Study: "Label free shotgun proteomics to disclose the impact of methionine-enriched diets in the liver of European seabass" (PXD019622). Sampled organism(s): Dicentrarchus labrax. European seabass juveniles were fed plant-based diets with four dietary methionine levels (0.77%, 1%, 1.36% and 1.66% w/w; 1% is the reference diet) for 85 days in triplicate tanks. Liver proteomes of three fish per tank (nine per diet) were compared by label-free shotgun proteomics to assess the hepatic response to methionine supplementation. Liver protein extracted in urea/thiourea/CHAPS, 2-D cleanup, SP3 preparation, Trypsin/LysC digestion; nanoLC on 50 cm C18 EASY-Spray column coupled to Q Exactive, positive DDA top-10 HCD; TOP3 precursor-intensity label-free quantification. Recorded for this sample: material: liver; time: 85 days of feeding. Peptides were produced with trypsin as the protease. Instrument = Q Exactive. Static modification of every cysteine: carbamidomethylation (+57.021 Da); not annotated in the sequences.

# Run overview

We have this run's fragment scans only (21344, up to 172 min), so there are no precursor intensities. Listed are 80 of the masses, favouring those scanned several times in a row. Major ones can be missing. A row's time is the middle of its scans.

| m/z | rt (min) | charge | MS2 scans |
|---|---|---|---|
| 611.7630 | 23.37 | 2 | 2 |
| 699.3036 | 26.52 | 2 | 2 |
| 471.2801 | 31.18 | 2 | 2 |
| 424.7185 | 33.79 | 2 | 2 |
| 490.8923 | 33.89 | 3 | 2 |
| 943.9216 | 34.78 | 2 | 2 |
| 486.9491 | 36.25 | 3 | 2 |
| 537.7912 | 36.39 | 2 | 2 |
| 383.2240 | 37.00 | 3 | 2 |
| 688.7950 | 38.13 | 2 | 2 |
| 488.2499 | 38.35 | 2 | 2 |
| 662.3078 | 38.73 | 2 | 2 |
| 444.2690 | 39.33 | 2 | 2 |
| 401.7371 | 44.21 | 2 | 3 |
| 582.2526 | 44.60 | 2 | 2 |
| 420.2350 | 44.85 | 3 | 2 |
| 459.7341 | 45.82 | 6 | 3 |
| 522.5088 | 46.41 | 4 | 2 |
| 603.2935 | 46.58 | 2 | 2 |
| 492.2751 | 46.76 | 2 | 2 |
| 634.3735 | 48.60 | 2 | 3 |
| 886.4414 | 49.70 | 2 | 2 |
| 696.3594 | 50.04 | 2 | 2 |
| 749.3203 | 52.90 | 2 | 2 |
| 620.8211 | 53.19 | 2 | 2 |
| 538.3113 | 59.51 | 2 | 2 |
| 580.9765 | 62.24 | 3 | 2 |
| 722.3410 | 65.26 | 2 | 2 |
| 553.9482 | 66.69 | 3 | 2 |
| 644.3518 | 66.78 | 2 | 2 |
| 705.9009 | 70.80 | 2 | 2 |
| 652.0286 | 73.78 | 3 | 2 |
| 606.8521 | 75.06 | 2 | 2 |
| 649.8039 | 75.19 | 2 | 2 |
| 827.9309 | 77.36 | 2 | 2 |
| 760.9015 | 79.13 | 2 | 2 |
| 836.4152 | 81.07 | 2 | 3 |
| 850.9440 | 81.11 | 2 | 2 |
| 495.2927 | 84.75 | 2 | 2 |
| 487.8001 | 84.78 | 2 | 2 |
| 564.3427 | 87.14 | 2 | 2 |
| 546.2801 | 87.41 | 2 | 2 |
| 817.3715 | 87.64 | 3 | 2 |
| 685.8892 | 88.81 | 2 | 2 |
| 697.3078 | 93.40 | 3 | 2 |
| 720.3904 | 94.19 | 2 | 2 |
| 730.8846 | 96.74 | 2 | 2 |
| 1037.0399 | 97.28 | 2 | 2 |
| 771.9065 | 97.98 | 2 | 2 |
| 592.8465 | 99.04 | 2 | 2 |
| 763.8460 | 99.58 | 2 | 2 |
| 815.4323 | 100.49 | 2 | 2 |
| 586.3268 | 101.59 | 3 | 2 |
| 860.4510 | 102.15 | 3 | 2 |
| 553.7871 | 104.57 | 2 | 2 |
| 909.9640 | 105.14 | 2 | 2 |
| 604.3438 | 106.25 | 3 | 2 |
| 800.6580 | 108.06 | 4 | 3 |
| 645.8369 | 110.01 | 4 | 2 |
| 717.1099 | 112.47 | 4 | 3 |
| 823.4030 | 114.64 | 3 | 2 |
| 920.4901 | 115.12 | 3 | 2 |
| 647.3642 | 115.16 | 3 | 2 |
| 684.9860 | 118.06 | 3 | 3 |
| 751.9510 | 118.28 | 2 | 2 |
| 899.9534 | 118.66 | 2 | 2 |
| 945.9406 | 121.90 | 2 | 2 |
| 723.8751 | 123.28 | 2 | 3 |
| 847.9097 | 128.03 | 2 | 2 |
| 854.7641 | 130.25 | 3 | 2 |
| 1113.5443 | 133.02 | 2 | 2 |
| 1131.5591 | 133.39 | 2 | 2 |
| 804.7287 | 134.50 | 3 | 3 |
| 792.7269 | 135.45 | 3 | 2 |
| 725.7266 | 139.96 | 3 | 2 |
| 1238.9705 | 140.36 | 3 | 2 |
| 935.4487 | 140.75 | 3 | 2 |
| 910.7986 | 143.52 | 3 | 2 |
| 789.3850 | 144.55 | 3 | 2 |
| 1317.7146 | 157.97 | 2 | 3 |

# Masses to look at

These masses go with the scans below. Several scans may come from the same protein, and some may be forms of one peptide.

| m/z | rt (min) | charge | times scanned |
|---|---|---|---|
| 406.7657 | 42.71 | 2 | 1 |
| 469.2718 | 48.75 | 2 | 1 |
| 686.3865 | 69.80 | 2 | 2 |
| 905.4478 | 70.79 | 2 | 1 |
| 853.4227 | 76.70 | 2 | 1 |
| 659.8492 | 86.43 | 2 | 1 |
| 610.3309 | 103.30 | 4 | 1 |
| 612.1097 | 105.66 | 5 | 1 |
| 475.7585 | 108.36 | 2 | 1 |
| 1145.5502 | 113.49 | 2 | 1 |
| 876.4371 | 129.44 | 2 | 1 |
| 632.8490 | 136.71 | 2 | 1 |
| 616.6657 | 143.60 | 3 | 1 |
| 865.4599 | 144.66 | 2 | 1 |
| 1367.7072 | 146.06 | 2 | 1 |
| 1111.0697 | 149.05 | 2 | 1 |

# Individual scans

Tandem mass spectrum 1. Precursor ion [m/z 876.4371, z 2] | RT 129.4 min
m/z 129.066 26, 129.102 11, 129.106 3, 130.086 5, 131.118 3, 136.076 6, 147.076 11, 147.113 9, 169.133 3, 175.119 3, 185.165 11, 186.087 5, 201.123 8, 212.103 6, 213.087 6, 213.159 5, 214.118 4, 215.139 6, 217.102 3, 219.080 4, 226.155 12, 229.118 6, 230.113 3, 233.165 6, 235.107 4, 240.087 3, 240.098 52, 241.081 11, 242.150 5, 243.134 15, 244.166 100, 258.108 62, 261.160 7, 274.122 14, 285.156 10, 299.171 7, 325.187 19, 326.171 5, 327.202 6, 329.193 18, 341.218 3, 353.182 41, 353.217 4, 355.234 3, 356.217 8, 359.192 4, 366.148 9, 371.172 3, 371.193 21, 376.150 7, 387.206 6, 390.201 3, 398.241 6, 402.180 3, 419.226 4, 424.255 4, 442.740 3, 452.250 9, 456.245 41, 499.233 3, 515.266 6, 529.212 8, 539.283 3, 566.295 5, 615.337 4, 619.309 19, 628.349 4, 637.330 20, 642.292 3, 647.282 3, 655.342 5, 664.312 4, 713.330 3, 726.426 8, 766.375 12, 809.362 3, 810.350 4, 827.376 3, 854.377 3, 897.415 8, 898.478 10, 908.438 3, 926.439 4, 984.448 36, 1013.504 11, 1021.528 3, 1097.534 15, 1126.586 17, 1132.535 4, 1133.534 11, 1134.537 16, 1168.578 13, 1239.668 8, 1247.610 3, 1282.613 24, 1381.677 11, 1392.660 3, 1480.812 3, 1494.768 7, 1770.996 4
Rank 1: EQIVNAISMFYPDPK, probability 99%
From: Carboxylesterase 2b (ces2b, A0A8P4GEB0)
Assigned peaks: y1+ = 147.113, y2+ = 244.166, y3+ = 359.192, y4+ = 456.245, y5+ = 619.309, y6+ = 766.375, y7+ = 897.415, y8+ = 984.448, y9+ = 1097.534, y10+ = 1168.578, y11+ = 1282.613, y12+ = 1381.677, y13+ = 1494.768, b2+ = 258.108, b3+ = 371.193, b6+ = 655.342, y1-H2O+ = 129.102, y1-NH3+ = 130.086, y2-H2O+ = 226.155, b2-H2O+ = 240.098, b2-NH3+ = 241.081, b3-H2O+ = 353.182, b4-H2O+ = 452.250, b5-H2O+ = 566.295, b6-H2O+ = 637.330, a2+ = 230.113, int IV-CO = 185.165, int NA = 186.087, int IS = 201.123, int PD = 213.087, int IV = 213.159, int VN = 214.118, int SM = 219.080, int QI = 242.150, int VNA = 285.156, int NAI = 299.171, int IVN = 327.202, int QIV = 341.218, int SMF = 366.148, int YPD = 376.150, int IVNA = 398.241, int SMFY = 529.212, Y immonium = 136.076

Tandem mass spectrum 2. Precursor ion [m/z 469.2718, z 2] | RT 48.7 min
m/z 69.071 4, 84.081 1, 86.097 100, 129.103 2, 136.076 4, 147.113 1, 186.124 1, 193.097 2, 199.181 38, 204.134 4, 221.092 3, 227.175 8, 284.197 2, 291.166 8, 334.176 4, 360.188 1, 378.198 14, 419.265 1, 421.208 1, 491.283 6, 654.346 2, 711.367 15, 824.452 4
Rank 1: ILGYISSGK, probability 99%
From: aldehyde dehydrogenase (NAD(+)) (LOC127367446, A0A8C4I7D7)
Assigned peaks: y1+ = 147.113, y2+ = 204.134, y3+ = 291.166, y4+ = 378.198, y5+ = 491.283, y6+ = 654.346, y7+ = 711.367, y8+ = 824.452, b2+ = 227.175, b3+ = 284.197, y1-H2O+ = 129.103, y2-H2O+ = 186.124, y4-H2O+ = 360.188, a2+ = 199.181, int GY-CO = 193.097, int GY = 221.092, int LGY = 334.176, int GYIS = 421.208, K-NH3 immonium = 84.081, L/I immonium = 86.097, Y immonium = 136.076

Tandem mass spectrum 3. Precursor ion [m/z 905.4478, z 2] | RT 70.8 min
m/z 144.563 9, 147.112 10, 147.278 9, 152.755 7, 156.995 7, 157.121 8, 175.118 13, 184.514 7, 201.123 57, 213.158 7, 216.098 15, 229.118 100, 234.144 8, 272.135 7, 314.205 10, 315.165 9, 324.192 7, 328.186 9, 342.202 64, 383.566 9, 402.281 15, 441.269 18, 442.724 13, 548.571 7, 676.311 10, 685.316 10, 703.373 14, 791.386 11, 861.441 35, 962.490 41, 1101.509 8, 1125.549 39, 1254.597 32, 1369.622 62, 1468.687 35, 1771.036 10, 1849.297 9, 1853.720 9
Rank 1: DLIVDEYTGTGEDRVK, probability 99%
From: Carboxylesterase 2b (ces2b, A0A8P4GEB0)
Assigned peaks: y1+ = 147.112, y3+ = 402.281, y6+ = 703.373, y8+ = 861.441, y9+ = 962.490, y10+ = 1125.549, y11+ = 1254.597, y12+ = 1369.622, y12++ = 685.316, y13+ = 1468.687, y14++ = 791.386, b2+ = 229.118, b3+ = 342.202, b4+ = 441.269, y12-H2O++ = 676.311, b3-H2O+ = 324.192, a2+ = 201.123, a3+ = 314.205, int IV = 213.158, int GTG = 216.098, int DR = 272.135, int IVD = 328.186

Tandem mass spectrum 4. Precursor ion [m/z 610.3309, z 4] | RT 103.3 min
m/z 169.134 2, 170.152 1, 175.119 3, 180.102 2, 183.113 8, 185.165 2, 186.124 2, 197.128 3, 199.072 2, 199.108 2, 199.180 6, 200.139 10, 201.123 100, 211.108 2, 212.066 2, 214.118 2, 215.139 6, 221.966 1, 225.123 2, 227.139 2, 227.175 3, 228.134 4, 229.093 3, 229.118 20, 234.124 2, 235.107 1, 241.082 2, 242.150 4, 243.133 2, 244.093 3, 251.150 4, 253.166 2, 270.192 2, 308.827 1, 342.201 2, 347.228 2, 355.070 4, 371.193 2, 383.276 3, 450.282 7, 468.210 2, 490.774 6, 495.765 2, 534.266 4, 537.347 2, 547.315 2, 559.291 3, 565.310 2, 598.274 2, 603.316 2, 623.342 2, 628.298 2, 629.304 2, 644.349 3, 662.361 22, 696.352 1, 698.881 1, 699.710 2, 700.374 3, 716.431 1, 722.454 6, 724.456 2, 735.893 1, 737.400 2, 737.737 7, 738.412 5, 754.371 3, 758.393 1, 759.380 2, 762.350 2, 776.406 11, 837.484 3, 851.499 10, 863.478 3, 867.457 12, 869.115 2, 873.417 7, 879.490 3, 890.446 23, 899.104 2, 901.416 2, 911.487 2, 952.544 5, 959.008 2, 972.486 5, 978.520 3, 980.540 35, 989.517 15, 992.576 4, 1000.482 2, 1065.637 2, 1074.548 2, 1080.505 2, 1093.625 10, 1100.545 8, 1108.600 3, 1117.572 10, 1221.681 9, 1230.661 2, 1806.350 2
Rank 1: DILLRPELEEIQVNNPDRFK, probability 99%
From: NADH-cytochrome b5 reductase (LOC127359285, A0A8C4I1R2)
Assigned peaks: y3+ = 450.282, y4+ = 565.310, y5+ = 662.361, y6+ = 776.406, y7+ = 890.446, y8+ = 989.517, y9+ = 1117.572, y9++ = 559.291, y10+ = 1230.661, y17+++ = 699.710, y18+++ = 737.400, b2+ = 229.118, b3+ = 342.201, b7+ = 837.484, y5-H2O+ = 644.349, y6-H2O+ = 758.393, y6-NH3+ = 759.380, y7-NH3+ = 873.417, y8-NH3+ = 972.486, y9-NH3+ = 1100.545, b2-H2O+ = 211.108, a2+ = 201.123, int VN-CO = 186.124, int IL-CO = 199.180, int QV-CO = 200.139, int VN = 214.118, int EL-CO = 215.139, int EL-H2O = 225.123, int IL = 227.175, int QV = 228.134, int NN = 229.093, int IQ = 242.150, int EL = 243.133, int LR = 270.192, int EIQ = 371.193, int LLR = 383.276, int PELEE = 598.274

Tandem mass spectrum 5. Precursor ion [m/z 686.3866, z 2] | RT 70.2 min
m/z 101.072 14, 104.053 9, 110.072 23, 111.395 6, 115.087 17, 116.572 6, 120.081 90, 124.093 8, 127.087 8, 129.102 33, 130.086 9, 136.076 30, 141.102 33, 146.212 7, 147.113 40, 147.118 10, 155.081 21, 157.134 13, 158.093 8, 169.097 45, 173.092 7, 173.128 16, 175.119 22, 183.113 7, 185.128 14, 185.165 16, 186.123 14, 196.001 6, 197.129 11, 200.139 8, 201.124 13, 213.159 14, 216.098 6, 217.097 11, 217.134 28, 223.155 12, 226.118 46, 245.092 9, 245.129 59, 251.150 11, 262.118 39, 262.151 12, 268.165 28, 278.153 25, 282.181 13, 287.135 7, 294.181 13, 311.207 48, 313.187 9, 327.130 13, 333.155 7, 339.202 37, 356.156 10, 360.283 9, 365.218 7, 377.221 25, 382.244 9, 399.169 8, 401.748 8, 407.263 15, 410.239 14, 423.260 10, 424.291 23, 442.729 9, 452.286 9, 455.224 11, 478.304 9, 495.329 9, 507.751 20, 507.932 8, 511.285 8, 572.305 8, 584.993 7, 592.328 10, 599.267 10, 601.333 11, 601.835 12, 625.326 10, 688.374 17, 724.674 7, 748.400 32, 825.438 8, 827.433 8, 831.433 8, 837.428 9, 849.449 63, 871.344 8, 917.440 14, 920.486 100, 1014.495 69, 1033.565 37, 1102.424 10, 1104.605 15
Rank 1: LGPALATGNTVVMK, probability 99%
From: aldehyde dehydrogenase (NAD(+)) (LOC127367446, A0A8C4I7D7)
Assigned peaks: y1+ = 147.113, y2+ = 278.153, y3+ = 377.221, y7+ = 748.400, y8+ = 849.449, y9+ = 920.486, y10+ = 1033.565, y11+ = 1104.605, y12++ = 601.333, b3+ = 268.165, b4+ = 339.202, b5+ = 452.286, y1-H2O+ = 129.102, y1-NH3+ = 130.086, y8-H2O+ = 831.433, y12-H2O++ = 592.328, a4+ = 311.207, a5+ = 424.291, int GPA = 226.118, int PAL = 282.181, int PALATG = 511.285, M immonium = 104.053, y12++ isotope = 601.835

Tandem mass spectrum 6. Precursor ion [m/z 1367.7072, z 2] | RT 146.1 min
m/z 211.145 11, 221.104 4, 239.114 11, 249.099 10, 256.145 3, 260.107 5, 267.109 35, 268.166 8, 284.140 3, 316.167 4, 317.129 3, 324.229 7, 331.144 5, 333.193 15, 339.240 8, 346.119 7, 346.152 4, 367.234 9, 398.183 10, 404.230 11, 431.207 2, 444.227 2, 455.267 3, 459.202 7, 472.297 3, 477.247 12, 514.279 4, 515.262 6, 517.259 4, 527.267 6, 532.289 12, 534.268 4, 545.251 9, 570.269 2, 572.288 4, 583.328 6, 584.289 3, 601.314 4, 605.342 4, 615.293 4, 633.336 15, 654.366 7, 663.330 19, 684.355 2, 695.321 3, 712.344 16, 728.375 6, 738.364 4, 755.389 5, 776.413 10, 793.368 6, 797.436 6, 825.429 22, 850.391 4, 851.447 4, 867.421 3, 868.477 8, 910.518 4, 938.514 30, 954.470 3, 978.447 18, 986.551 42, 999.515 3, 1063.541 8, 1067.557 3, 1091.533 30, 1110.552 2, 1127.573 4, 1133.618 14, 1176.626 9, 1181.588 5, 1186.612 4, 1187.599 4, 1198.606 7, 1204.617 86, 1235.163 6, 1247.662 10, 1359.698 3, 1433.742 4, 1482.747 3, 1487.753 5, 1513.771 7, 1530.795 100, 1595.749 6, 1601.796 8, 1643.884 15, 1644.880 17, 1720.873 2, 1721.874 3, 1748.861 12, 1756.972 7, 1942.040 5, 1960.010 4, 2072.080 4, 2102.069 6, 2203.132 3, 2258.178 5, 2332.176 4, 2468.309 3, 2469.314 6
Rank 1: HEPIGVCGQIIPWNFPLLMQAWK, probability 99%
From: aldehyde dehydrogenase (NAD(+)) (LOC127367446, A0A8C4I7D7)
Assigned peaks: y2+ = 333.193, y3+ = 404.230, y4+ = 532.289, y5+ = 663.330, y6+ = 776.413, y8+ = 986.551, y9+ = 1133.618, y10+ = 1247.662, y11+ = 1433.742, y12+ = 1530.795, y13+ = 1643.884, y14+ = 1756.972, y16+ = 1942.040, y17+ = 2102.069, y19+ = 2258.178, y21+ = 2468.309, b2+ = 267.109, b4+ = 477.247, b5+ = 534.268, b6+ = 633.336, b7+ = 793.368, b8+ = 850.391, b9+ = 978.447, b10+ = 1091.533, b11+ = 1204.617, b13+ = 1487.753, b14+ = 1601.796, b15+ = 1748.861, b18+ = 2072.080, b19+ = 2203.132, y2-NH3+ = 316.167, y4-H2O+ = 514.279, y4-NH3+ = 515.262, y12-NH3+ = 1513.771, b2-H2O+ = 249.099, b3-H2O+ = 346.152, b11-H2O+ = 1186.612, b11-NH3+ = 1187.599, a2+ = 239.114, a6+ = 605.342, a10+ = 1063.541, a11+ = 1176.626, a15+ = 1720.873, int PI = 211.145, int PW-CO = 256.145, int VC = 260.107, int PIG = 268.166, int PW = 284.140, int GVC = 317.129, int IIP = 324.229, int MQA = 331.144, int CGQ = 346.119, int PIGV = 367.234, int PWN = 398.183, int LMQA = 444.227, int PLLM = 455.267, int CGQI = 459.202, int PIGVC = 527.267, int PWNF = 545.251, int PLLMQ = 583.328, int PIGVCG = 584.289, int PLLMQA = 654.366, int PWNFPL = 755.389, y13+ isotope = 1644.880, a15+ isotope = 1721.874, y21+ isotope = 2469.314

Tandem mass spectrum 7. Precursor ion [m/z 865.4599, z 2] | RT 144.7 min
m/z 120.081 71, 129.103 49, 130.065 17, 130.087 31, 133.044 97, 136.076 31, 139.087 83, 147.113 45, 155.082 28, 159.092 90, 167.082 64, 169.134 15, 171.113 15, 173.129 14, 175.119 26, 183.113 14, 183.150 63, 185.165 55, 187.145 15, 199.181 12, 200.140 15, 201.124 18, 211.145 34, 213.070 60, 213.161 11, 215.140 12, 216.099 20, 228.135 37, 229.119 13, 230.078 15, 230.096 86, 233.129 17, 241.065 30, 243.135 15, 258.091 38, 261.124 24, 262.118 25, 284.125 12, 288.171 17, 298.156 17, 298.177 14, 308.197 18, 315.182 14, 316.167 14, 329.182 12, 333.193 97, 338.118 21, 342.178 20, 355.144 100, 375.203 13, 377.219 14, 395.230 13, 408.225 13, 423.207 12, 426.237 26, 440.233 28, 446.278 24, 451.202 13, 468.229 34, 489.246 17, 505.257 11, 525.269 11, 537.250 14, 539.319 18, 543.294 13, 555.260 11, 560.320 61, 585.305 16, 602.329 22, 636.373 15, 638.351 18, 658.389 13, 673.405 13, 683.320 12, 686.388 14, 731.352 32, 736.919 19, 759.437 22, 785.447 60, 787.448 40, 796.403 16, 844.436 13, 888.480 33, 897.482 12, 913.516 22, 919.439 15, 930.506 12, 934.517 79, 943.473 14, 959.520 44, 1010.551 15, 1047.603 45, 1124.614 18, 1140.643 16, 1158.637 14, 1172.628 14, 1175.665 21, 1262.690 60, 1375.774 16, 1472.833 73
Rank 1: CPPLSQIFNINIWK, probability 99%
From: Monocarboxylate transporter 10 (slc16a10, A0A8P4KS96)
Assigned peaks: y1+ = 147.113, y2+ = 333.193, y3+ = 446.278, y4+ = 560.320, y5+ = 673.405, y6+ = 787.448, y7+ = 934.517, y8+ = 1047.603, y9+ = 1175.665, y10+ = 1262.690, y11+ = 1375.774, y12+ = 1472.833, y12++ = 736.919, y13++ = 785.447, b2+ = 258.091, b3+ = 355.144, b4+ = 468.229, b5+ = 555.260, b6+ = 683.320, b7+ = 796.403, b8+ = 943.473, y1-H2O+ = 129.103, y1-NH3+ = 130.087, y2-H2O+ = 315.182, y2-NH3+ = 316.167, y4-NH3+ = 543.294, y9-NH3+ = 1158.637, b5-H2O+ = 537.250, a1+ = 133.044, a2+ = 230.096, a4+ = 440.233, int LS-CO = 173.129, int LS-H2O = 183.113, int PL-CO = 183.150, int NI-CO = 200.140, int LS = 201.124, int PL = 211.145, int SQ = 216.099, int NI = 228.135, int FN = 262.118, int PLS = 298.177, int PPL = 308.197, int LSQ = 329.182, int NIN = 342.178, int IFN = 375.203, int PPLS = 395.230, int PLSQ = 426.237, int FNIN = 489.246, int PLSQI = 539.319, int PPLSQI = 636.373, int PLSQIF = 686.388, F immonium = 120.081, W immonium = 159.092

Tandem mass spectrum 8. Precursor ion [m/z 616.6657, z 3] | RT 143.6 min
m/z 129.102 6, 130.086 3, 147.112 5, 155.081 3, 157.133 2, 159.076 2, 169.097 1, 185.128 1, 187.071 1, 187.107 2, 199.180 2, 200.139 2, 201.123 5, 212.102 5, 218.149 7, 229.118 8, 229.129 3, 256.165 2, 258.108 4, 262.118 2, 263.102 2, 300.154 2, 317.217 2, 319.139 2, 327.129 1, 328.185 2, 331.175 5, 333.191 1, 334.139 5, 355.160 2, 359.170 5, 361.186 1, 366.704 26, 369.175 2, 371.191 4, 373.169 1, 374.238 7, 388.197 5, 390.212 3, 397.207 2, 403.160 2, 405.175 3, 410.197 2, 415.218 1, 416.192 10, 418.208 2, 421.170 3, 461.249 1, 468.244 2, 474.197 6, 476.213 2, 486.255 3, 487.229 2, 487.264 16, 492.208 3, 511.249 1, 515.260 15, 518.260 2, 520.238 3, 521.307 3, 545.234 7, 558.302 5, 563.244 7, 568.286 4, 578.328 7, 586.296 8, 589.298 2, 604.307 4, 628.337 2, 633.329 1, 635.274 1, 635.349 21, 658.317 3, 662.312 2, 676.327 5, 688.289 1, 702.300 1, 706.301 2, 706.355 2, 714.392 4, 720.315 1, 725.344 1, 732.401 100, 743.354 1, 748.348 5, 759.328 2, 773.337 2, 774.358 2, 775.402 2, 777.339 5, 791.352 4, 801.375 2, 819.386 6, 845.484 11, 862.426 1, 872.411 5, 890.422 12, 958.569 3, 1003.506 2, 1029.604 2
Rank 1: LDVSAFDAAIIPGGFGVAK, probability 99%
From: Si:ch211-153b23.5 (A0A8C4EHH5)
Assigned peaks: y1+ = 147.112, y2+ = 218.149, y3+ = 317.217, y4+ = 374.238, y5+ = 521.307, y6+ = 578.328, y7+ = 635.349, y8+ = 732.401, y8++ = 366.704, y9+ = 845.484, y10+ = 958.569, y11+ = 1029.604, b2+ = 229.118, b3+ = 328.185, b4+ = 415.218, b5+ = 486.255, b6+ = 633.329, b7+ = 748.348, b8+ = 819.386, b9+ = 890.422, b10+ = 1003.506, y1-H2O+ = 129.102, y1-NH3+ = 130.086, y2-H2O+ = 200.139, b4-H2O+ = 397.207, b5-H2O+ = 468.244, b8-H2O+ = 801.375, b9-H2O+ = 872.411, a2+ = 201.123, a9+ = 862.426, int PG = 155.081, int AI-CO = 157.133, int SA = 159.076, int VS-H2O = 169.097, int AI = 185.128, int DA = 187.071, int VS = 187.107, int PGG = 212.102, int AAI = 256.165, int DAA = 258.108, int GGF = 262.118, int FD = 263.102, int GGFG = 319.139, int AFD = 334.139, int PGGF = 359.170, int GFGV = 361.186, int DAAI = 371.191, int DVSA = 373.169, int AFDA = 405.175, int PGGFG = 416.192, int SAFD = 421.170, int PGGFGV = 515.260

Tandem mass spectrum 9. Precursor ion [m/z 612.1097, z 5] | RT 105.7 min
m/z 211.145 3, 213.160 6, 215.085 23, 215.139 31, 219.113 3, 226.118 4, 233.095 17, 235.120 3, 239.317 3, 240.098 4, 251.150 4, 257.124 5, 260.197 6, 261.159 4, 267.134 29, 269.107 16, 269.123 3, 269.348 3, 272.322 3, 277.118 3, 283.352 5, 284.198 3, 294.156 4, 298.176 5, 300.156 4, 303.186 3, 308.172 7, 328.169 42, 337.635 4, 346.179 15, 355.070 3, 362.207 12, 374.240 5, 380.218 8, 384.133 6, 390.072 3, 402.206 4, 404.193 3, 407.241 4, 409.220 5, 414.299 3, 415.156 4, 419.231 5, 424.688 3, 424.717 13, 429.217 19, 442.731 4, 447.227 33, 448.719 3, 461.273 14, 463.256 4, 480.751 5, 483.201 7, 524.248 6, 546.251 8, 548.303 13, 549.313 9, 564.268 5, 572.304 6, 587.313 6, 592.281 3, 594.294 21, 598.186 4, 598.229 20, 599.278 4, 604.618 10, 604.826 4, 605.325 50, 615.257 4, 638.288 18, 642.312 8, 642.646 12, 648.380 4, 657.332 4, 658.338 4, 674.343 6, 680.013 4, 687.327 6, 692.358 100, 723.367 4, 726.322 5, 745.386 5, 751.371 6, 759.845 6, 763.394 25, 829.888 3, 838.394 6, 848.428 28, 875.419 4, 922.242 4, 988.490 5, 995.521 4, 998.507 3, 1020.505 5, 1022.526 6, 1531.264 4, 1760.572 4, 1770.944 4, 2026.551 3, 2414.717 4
Rank 1: HMDVDKVAFTGSTEVGHLIQQASGSSNLK, probability 99%
From: aldehyde dehydrogenase (NAD(+)) (LOC127367446, A0A8C4I7D7)
Assigned peaks: y2+ = 260.197, y3+ = 374.240, y4+ = 461.273, y5+ = 548.303, y6+ = 605.325, y7+ = 692.358, y8+ = 763.394, b2+ = 269.107, b3+ = 384.133, b4+ = 483.201, b5+ = 598.229, b6+ = 726.322, b8++ = 448.719, b14++ = 759.845, b17+++ = 604.618, b18+++ = 642.312, b19+++ = 680.013, y6-H2O+ = 587.313, y7-H2O+ = 674.343, y8-H2O+ = 745.386, y20-H2O++ = 998.507, b7-H2O++ = 404.193, b10-NH3++ = 564.268, b11-H2O++ = 592.281, int VGH = 294.156, int GHL = 308.172, int VGHL = 407.241, int VAFT = 419.231, b18+++ isotope = 642.646

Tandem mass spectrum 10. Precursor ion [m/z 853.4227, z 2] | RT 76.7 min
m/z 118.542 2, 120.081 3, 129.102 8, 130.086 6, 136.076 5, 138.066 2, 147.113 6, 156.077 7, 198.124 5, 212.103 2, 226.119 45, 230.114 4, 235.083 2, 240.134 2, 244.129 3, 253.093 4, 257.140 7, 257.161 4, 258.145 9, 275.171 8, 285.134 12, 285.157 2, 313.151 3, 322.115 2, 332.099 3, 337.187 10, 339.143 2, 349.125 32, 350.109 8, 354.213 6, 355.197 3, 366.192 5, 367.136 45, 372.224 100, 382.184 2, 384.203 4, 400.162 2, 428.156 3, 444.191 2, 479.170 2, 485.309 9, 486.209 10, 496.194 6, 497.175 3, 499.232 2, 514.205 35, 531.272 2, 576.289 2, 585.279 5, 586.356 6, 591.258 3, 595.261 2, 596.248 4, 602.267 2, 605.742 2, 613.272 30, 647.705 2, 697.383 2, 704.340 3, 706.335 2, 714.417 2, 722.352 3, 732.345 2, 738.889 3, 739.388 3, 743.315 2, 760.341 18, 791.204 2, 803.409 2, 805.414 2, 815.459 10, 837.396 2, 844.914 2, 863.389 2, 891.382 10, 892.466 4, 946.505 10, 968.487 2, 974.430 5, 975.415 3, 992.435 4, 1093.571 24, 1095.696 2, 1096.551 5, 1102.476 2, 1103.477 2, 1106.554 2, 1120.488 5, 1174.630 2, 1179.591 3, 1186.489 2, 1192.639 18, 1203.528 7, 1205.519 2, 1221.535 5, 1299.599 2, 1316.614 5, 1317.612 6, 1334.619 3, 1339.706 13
Rank 1: NDHFVFMTQTLPQK, probability 99%
From: Carboxylesterase 2b (ces2b, A0A8P4GEB0)
Assigned peaks: y1+ = 147.113, y2+ = 275.171, y3+ = 372.224, y4+ = 485.309, y5+ = 586.356, y6+ = 714.417, y7+ = 815.459, y8+ = 946.505, y9+ = 1093.571, y10+ = 1192.639, y11+ = 1339.706, y12++ = 738.889, b3+ = 367.136, b4+ = 514.205, b5+ = 613.272, b6+ = 760.341, b7+ = 891.382, b8+ = 992.435, b9+ = 1120.488, b10+ = 1221.535, b11+ = 1334.619, y1-H2O+ = 129.102, y1-NH3+ = 130.086, y2-H2O+ = 257.161, y2-NH3+ = 258.145, y3-H2O+ = 354.213, y3-NH3+ = 355.197, y6-NH3+ = 697.383, y10-H2O+ = 1174.630, b3-H2O+ = 349.125, b3-NH3+ = 350.109, b4-H2O+ = 496.194, b4-NH3+ = 497.175, b5-H2O+ = 595.261, b5-NH3+ = 596.248, b6-NH3+ = 743.315, b9-H2O+ = 1102.476, b10-H2O+ = 1203.528, b10-H2O++ = 602.267, b11-H2O+ = 1316.614, a3+ = 339.143, a4+ = 486.209, a5+ = 585.279, a6+ = 732.345, a7+ = 863.389, parent-NH3++ = 844.914, int PQ-CO = 198.124, int TQ-H2O = 212.103, int PQ = 226.119, int TQ = 230.114, int DH = 253.093, int HF-CO = 257.140, int HF = 285.134, int HFV = 384.203, int DHF = 400.162, int DHFV = 499.232, int HFVF = 531.272, F immonium = 120.081, y12++ isotope = 739.388, b9-H2O+ isotope = 1103.477, b11-H2O+ isotope = 1317.612

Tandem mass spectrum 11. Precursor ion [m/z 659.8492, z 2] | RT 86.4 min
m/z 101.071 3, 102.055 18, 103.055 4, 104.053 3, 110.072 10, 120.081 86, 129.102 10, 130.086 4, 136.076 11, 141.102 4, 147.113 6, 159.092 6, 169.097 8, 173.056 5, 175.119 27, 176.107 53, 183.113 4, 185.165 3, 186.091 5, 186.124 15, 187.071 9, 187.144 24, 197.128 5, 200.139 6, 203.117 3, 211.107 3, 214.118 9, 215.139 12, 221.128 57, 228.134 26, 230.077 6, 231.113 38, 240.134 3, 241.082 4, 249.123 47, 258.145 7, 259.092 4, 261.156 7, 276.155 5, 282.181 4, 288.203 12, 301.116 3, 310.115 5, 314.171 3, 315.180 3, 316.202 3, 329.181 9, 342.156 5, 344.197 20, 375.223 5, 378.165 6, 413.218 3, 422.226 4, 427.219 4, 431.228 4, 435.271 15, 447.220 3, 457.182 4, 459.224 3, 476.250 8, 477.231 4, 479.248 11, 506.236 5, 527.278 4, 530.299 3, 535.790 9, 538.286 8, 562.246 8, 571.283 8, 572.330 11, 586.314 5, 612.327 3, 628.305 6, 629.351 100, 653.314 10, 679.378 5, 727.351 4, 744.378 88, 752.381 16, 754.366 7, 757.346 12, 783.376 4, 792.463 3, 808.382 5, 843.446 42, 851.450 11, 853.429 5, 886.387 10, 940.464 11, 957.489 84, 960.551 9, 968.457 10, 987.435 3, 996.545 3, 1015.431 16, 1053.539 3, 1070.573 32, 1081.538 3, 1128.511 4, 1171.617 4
Rank 1: FTINVDGHFLR, probability 99%
From: Carboxylesterase 2b (ces2b, A0A8P4GEB0)
Assigned peaks: y1+ = 175.119, y2+ = 288.203, y3+ = 435.271, y4+ = 572.330, y5+ = 629.351, y5++ = 315.180, y6+ = 744.378, y7+ = 843.446, y7++ = 422.226, y8+ = 957.489, y8++ = 479.248, y9+ = 1070.573, y9++ = 535.790, y10+ = 1171.617, y10++ = 586.314, b2+ = 249.123, b4+ = 476.250, y5-NH3+ = 612.327, y6-NH3+ = 727.351, y7-H2O++ = 413.218, y8-NH3+ = 940.464, y9-NH3+ = 1053.539, y9-NH3++ = 527.278, b2-H2O+ = 231.113, b3-H2O+ = 344.197, b4-NH3+ = 459.224, a2+ = 221.128, int DG = 173.056, int NV-CO = 186.124, int TI-CO = 187.144, int TI-H2O = 197.128, int IN-CO = 200.139, int NV = 214.118, int TI = 215.139, int IN = 228.134, int DGH = 310.115, int TIN = 329.181, int GHF = 342.156, int DGHF = 457.182, H immonium = 110.072, F immonium = 120.081
Likely co-fragmented peptide: LRGEDGEEELVVDYVEK, charge 3, m/z 660.32; its peaks: y1+ = 147.113, y2+ = 276.155, y3+ = 375.223, y4+ = 538.286, b5+ = 571.283, b6+ = 628.305, y5+ = 653.314, y6+ = 752.381, b7+ = 757.346, y7+ = 851.450, b8+ = 886.387, b9+ = 1015.431, b10+ = 1128.511

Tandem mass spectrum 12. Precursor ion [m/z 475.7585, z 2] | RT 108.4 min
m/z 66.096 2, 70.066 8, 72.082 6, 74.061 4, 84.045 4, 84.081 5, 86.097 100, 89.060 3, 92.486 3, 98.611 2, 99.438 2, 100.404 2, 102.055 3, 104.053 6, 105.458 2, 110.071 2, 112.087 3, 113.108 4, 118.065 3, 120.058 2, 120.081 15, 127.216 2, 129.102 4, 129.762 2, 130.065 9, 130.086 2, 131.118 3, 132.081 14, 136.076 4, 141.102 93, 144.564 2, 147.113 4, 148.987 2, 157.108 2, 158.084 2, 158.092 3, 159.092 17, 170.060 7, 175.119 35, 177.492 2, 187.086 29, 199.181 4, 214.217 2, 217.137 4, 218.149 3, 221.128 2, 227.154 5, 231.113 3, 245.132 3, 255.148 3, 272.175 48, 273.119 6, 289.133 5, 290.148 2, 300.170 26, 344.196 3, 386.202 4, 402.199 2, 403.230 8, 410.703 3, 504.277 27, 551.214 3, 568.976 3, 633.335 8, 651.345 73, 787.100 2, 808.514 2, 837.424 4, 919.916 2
Rank 1: LWFTLDR, probability 99%
From: NADH-cytochrome b5 reductase (LOC127359285, A0A8C4I1R2)
Assigned peaks: y1+ = 175.119, y2+ = 290.148, y3+ = 403.230, y4+ = 504.277, y5+ = 651.345, y6+ = 837.424, b2+ = 300.170, y1-H2O+ = 157.108, y1-NH3+ = 158.092, y2-NH3+ = 273.119, y3-NH3+ = 386.202, y5-H2O+ = 633.335, y6-NH3++ = 410.703, a2+ = 272.175, T immonium = 74.061, L/I immonium = 86.097, R-NH3 immonium = 112.087, F immonium = 120.081, W immonium = 159.092

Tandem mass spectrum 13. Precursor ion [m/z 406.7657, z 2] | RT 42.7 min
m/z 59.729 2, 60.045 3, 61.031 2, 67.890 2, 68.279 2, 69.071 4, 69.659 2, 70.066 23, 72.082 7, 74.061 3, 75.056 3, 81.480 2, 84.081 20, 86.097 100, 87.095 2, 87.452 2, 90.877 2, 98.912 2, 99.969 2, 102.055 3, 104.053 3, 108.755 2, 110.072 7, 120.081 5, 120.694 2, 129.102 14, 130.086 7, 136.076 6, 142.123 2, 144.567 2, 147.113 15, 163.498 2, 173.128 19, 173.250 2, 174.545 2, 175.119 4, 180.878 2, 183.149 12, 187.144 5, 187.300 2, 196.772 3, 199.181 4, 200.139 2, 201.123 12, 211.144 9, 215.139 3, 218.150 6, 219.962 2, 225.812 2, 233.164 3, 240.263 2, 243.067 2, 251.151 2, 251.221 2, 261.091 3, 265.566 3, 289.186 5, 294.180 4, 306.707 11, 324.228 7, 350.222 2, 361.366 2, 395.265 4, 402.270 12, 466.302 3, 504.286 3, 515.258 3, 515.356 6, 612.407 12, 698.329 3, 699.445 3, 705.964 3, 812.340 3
Rank 1: ISPILAAK, probability 99%
From: Si:ch211-153b23.5 (A0A8C4EHH5)
Assigned peaks: y1+ = 147.113, y2+ = 218.150, y3+ = 289.186, y4+ = 402.270, y5+ = 515.356, y6+ = 612.407, y6++ = 306.707, y7+ = 699.445, y7++ = 350.222, b2+ = 201.123, y1-H2O+ = 129.102, y1-NH3+ = 130.086, y2-H2O+ = 200.139, a2+ = 173.128, int PI-CO = 183.149, int PI = 211.144, int PIL = 324.228, int PILA = 395.265, int PILAA = 466.302, S immonium = 60.045, P immonium = 70.066, K-NH3 immonium = 84.081, L/I immonium = 86.097

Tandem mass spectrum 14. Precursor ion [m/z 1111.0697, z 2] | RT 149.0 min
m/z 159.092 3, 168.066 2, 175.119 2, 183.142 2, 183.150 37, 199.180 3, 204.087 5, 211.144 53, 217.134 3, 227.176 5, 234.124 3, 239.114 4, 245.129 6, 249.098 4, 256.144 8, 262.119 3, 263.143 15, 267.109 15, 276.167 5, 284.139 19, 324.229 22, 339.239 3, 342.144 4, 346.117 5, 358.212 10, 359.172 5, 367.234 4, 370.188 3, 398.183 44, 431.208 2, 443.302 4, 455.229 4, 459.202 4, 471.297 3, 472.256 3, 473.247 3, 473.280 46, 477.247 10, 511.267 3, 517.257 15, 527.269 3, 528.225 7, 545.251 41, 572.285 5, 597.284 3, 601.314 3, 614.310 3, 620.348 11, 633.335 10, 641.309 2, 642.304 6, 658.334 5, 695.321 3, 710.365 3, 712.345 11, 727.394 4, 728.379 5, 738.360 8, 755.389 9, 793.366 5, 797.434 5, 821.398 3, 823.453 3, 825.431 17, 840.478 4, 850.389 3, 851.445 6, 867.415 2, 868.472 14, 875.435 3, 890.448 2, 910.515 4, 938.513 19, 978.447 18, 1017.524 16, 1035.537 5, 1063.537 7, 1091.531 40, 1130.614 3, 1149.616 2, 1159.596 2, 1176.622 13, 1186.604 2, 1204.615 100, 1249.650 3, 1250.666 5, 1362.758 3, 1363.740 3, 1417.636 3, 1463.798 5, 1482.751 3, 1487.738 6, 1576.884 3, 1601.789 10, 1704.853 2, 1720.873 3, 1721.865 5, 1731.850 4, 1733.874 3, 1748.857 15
Compared with scan 6, the neutral mass is about 513.28 Da lighter. Recurring here: that scan's b7+, b8+, b9+, b10+, b11+, b13+, b14+ and b15+. Shifted by that mass: that scan's y6+ to 263.143 (y2+ here), y8+ to 473.280 (y4+ here), y9+ to 620.348 (y5+ here), y12+ to 1017.524 (y8+ here), y13+ to 1130.614 (y9+ here).
Rank 1: HEPIGVCGQIIPWNFPLLM, probability 99%
From: aldehyde dehydrogenase (NAD(+)) (LOC127367446, A0A8C4I7D7)
Assigned peaks: y2+ = 263.143, y4+ = 473.280, y5+ = 620.348, y8+ = 1017.524, y9+ = 1130.614, b2+ = 267.109, b4+ = 477.247, b6+ = 633.335, b7+ = 793.366, b8+ = 850.389, b9+ = 978.447, b10+ = 1091.531, b11+ = 1204.615, b13+ = 1487.738, b14+ = 1601.789, b15+ = 1748.857, b2-H2O+ = 249.098, b11-H2O+ = 1186.604, a2+ = 239.114, a10+ = 1063.537, a11+ = 1176.622, a15+ = 1720.873, int IIP = 324.229, int CGQ = 346.117, int FPL = 358.212, int NFP = 359.172, int PIGV = 367.234, int PWN = 398.183, int CGQI = 459.202, int FPLL = 471.297, int NFPL = 472.256, int IPWN = 511.267, int PIGVC = 527.269, int PWNF = 545.251, int PWNFP = 642.304, int PWNFPL = 755.389, W immonium = 159.092, a15+ isotope = 1721.865

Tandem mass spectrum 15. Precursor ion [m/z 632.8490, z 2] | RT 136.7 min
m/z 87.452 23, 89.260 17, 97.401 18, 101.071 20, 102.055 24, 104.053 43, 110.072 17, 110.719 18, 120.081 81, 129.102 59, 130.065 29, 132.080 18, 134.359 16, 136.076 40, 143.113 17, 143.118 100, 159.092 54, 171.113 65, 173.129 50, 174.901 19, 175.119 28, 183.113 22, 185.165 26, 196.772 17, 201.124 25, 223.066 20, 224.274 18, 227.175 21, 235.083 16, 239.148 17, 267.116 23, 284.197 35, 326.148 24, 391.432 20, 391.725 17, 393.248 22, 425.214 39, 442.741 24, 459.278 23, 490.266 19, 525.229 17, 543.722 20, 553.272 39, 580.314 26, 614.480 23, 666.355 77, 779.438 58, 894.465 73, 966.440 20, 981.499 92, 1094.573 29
Rank 1: GLLSDLLQSYR, probability 99%
From: Actin filament-associated protein 1-like 2 (afap1l2, A0A8C4I027)
Assigned peaks: y1+ = 175.119, y3+ = 425.214, y4+ = 553.272, y5+ = 666.355, y6+ = 779.438, y7+ = 894.465, y8+ = 981.499, y9+ = 1094.573, b2+ = 171.113, b3+ = 284.197, a2+ = 143.118, int LS-CO = 173.129, int LS-H2O = 183.113, int LS = 201.124, int LL = 227.175, Q immonium = 101.071, Y immonium = 136.076

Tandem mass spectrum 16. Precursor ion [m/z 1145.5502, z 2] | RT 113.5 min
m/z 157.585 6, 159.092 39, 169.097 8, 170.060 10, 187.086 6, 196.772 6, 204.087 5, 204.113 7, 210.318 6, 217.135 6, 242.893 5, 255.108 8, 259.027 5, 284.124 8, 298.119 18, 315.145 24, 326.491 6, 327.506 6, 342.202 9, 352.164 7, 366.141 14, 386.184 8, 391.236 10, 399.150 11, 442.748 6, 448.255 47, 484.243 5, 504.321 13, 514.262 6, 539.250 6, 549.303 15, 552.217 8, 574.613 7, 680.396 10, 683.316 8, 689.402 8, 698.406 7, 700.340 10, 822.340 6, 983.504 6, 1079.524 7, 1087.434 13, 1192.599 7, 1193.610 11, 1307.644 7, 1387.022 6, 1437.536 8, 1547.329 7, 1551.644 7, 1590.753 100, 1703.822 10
Rank 1: WQANSLPADDLCTENAIMLK, probability 99%
From: Dynein cytoplasmic 1 heavy chain 1 (A0A8P4FY27)
Assigned peaks: y3+ = 391.236, y4+ = 504.321, y6+ = 689.402, y9+ = 1079.524, y10+ = 1192.599, y11+ = 1307.644, y14+ = 1590.753, y15+ = 1703.822, b2+ = 315.145, b3+ = 386.184, b6+ = 700.340, b2-NH3+ = 298.119, b6-NH3+ = 683.316, int PA = 169.097, int PAD = 284.124, int PADD = 399.150, W immonium = 159.092

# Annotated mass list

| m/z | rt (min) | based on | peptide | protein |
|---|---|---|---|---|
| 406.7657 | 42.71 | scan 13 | ISPILAAK | Si:ch211-153b23.5 (A0A8C4EHH5) |
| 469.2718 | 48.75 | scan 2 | ILGYISSGK | aldehyde dehydrogenase (NAD(+)) (A0A8C4I7D7) |
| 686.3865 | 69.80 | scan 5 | LGPALATGNTVVMK | aldehyde dehydrogenase (NAD(+)) (A0A8C4I7D7) |
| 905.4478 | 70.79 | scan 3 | DLIVDEYTGTGEDRVK | ces2b |
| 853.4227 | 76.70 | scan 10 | NDHFVFMTQTLPQK | ces2b |
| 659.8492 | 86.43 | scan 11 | FTINVDGHFLR | ces2b |
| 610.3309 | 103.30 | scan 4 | DILLRPELEEIQVNNPDRFK | NADH-cytochrome b5 reductase (A0A8C4I1R2) |
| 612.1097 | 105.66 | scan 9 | HMDVDKVAFTGSTEVGHLIQQASGSSNLK | aldehyde dehydrogenase (NAD(+)) (A0A8C4I7D7) |
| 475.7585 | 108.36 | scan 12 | LWFTLDR | NADH-cytochrome b5 reductase (A0A8C4I1R2) |
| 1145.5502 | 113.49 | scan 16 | WQANSLPADDLCTENAIMLK | Dynein cytoplasmic 1 heavy chain 1 (A0A8P4FY27) |
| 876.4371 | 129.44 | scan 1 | EQIVNAISMFYPDPK | ces2b |
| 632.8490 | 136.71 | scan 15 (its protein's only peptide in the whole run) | GLLSDLLQSYR | afap1l2 (rests on one peptide) |
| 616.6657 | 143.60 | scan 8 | LDVSAFDAAIIPGGFGVAK | Si:ch211-153b23.5 (A0A8C4EHH5) |
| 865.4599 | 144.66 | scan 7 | CPPLSQIFNINIWK | slc16a10 |
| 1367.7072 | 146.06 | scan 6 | HEPIGVCGQIIPWNFPLLMQAWK | aldehyde dehydrogenase (NAD(+)) (A0A8C4I7D7) |
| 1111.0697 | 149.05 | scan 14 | HEPIGVCGQIIPWNFPLLM | aldehyde dehydrogenase (NAD(+)) (A0A8C4I7D7) |

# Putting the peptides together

- Scans 1, 3, 10 and 11: 4 peptides of Carboxylesterase 2b (ces2b, A0A8P4GEB0). These scans cover residues 307-317, 363-377, 383-398 and 1064-1077 of its 1088 residues.
- Scans 2, 5, 6, 9 and 14: 5 peptides of aldehyde dehydrogenase (NAD(+)) (LOC127367446, A0A8C4I7D7). These scans cover residues 210-246, 289-317 and 407-415 of its 554 residues.
- Scans 4 and 12: 2 peptides of NADH-cytochrome b5 reductase (LOC127359285, A0A8C4I1R2). These scans cover residues 228-254 of its 314 residues.
- Scans 8 and 13: 2 peptides of Si:ch211-153b23.5 (A0A8C4EHH5). These scans cover residues 82-100 and 137-144 of its 271 residues.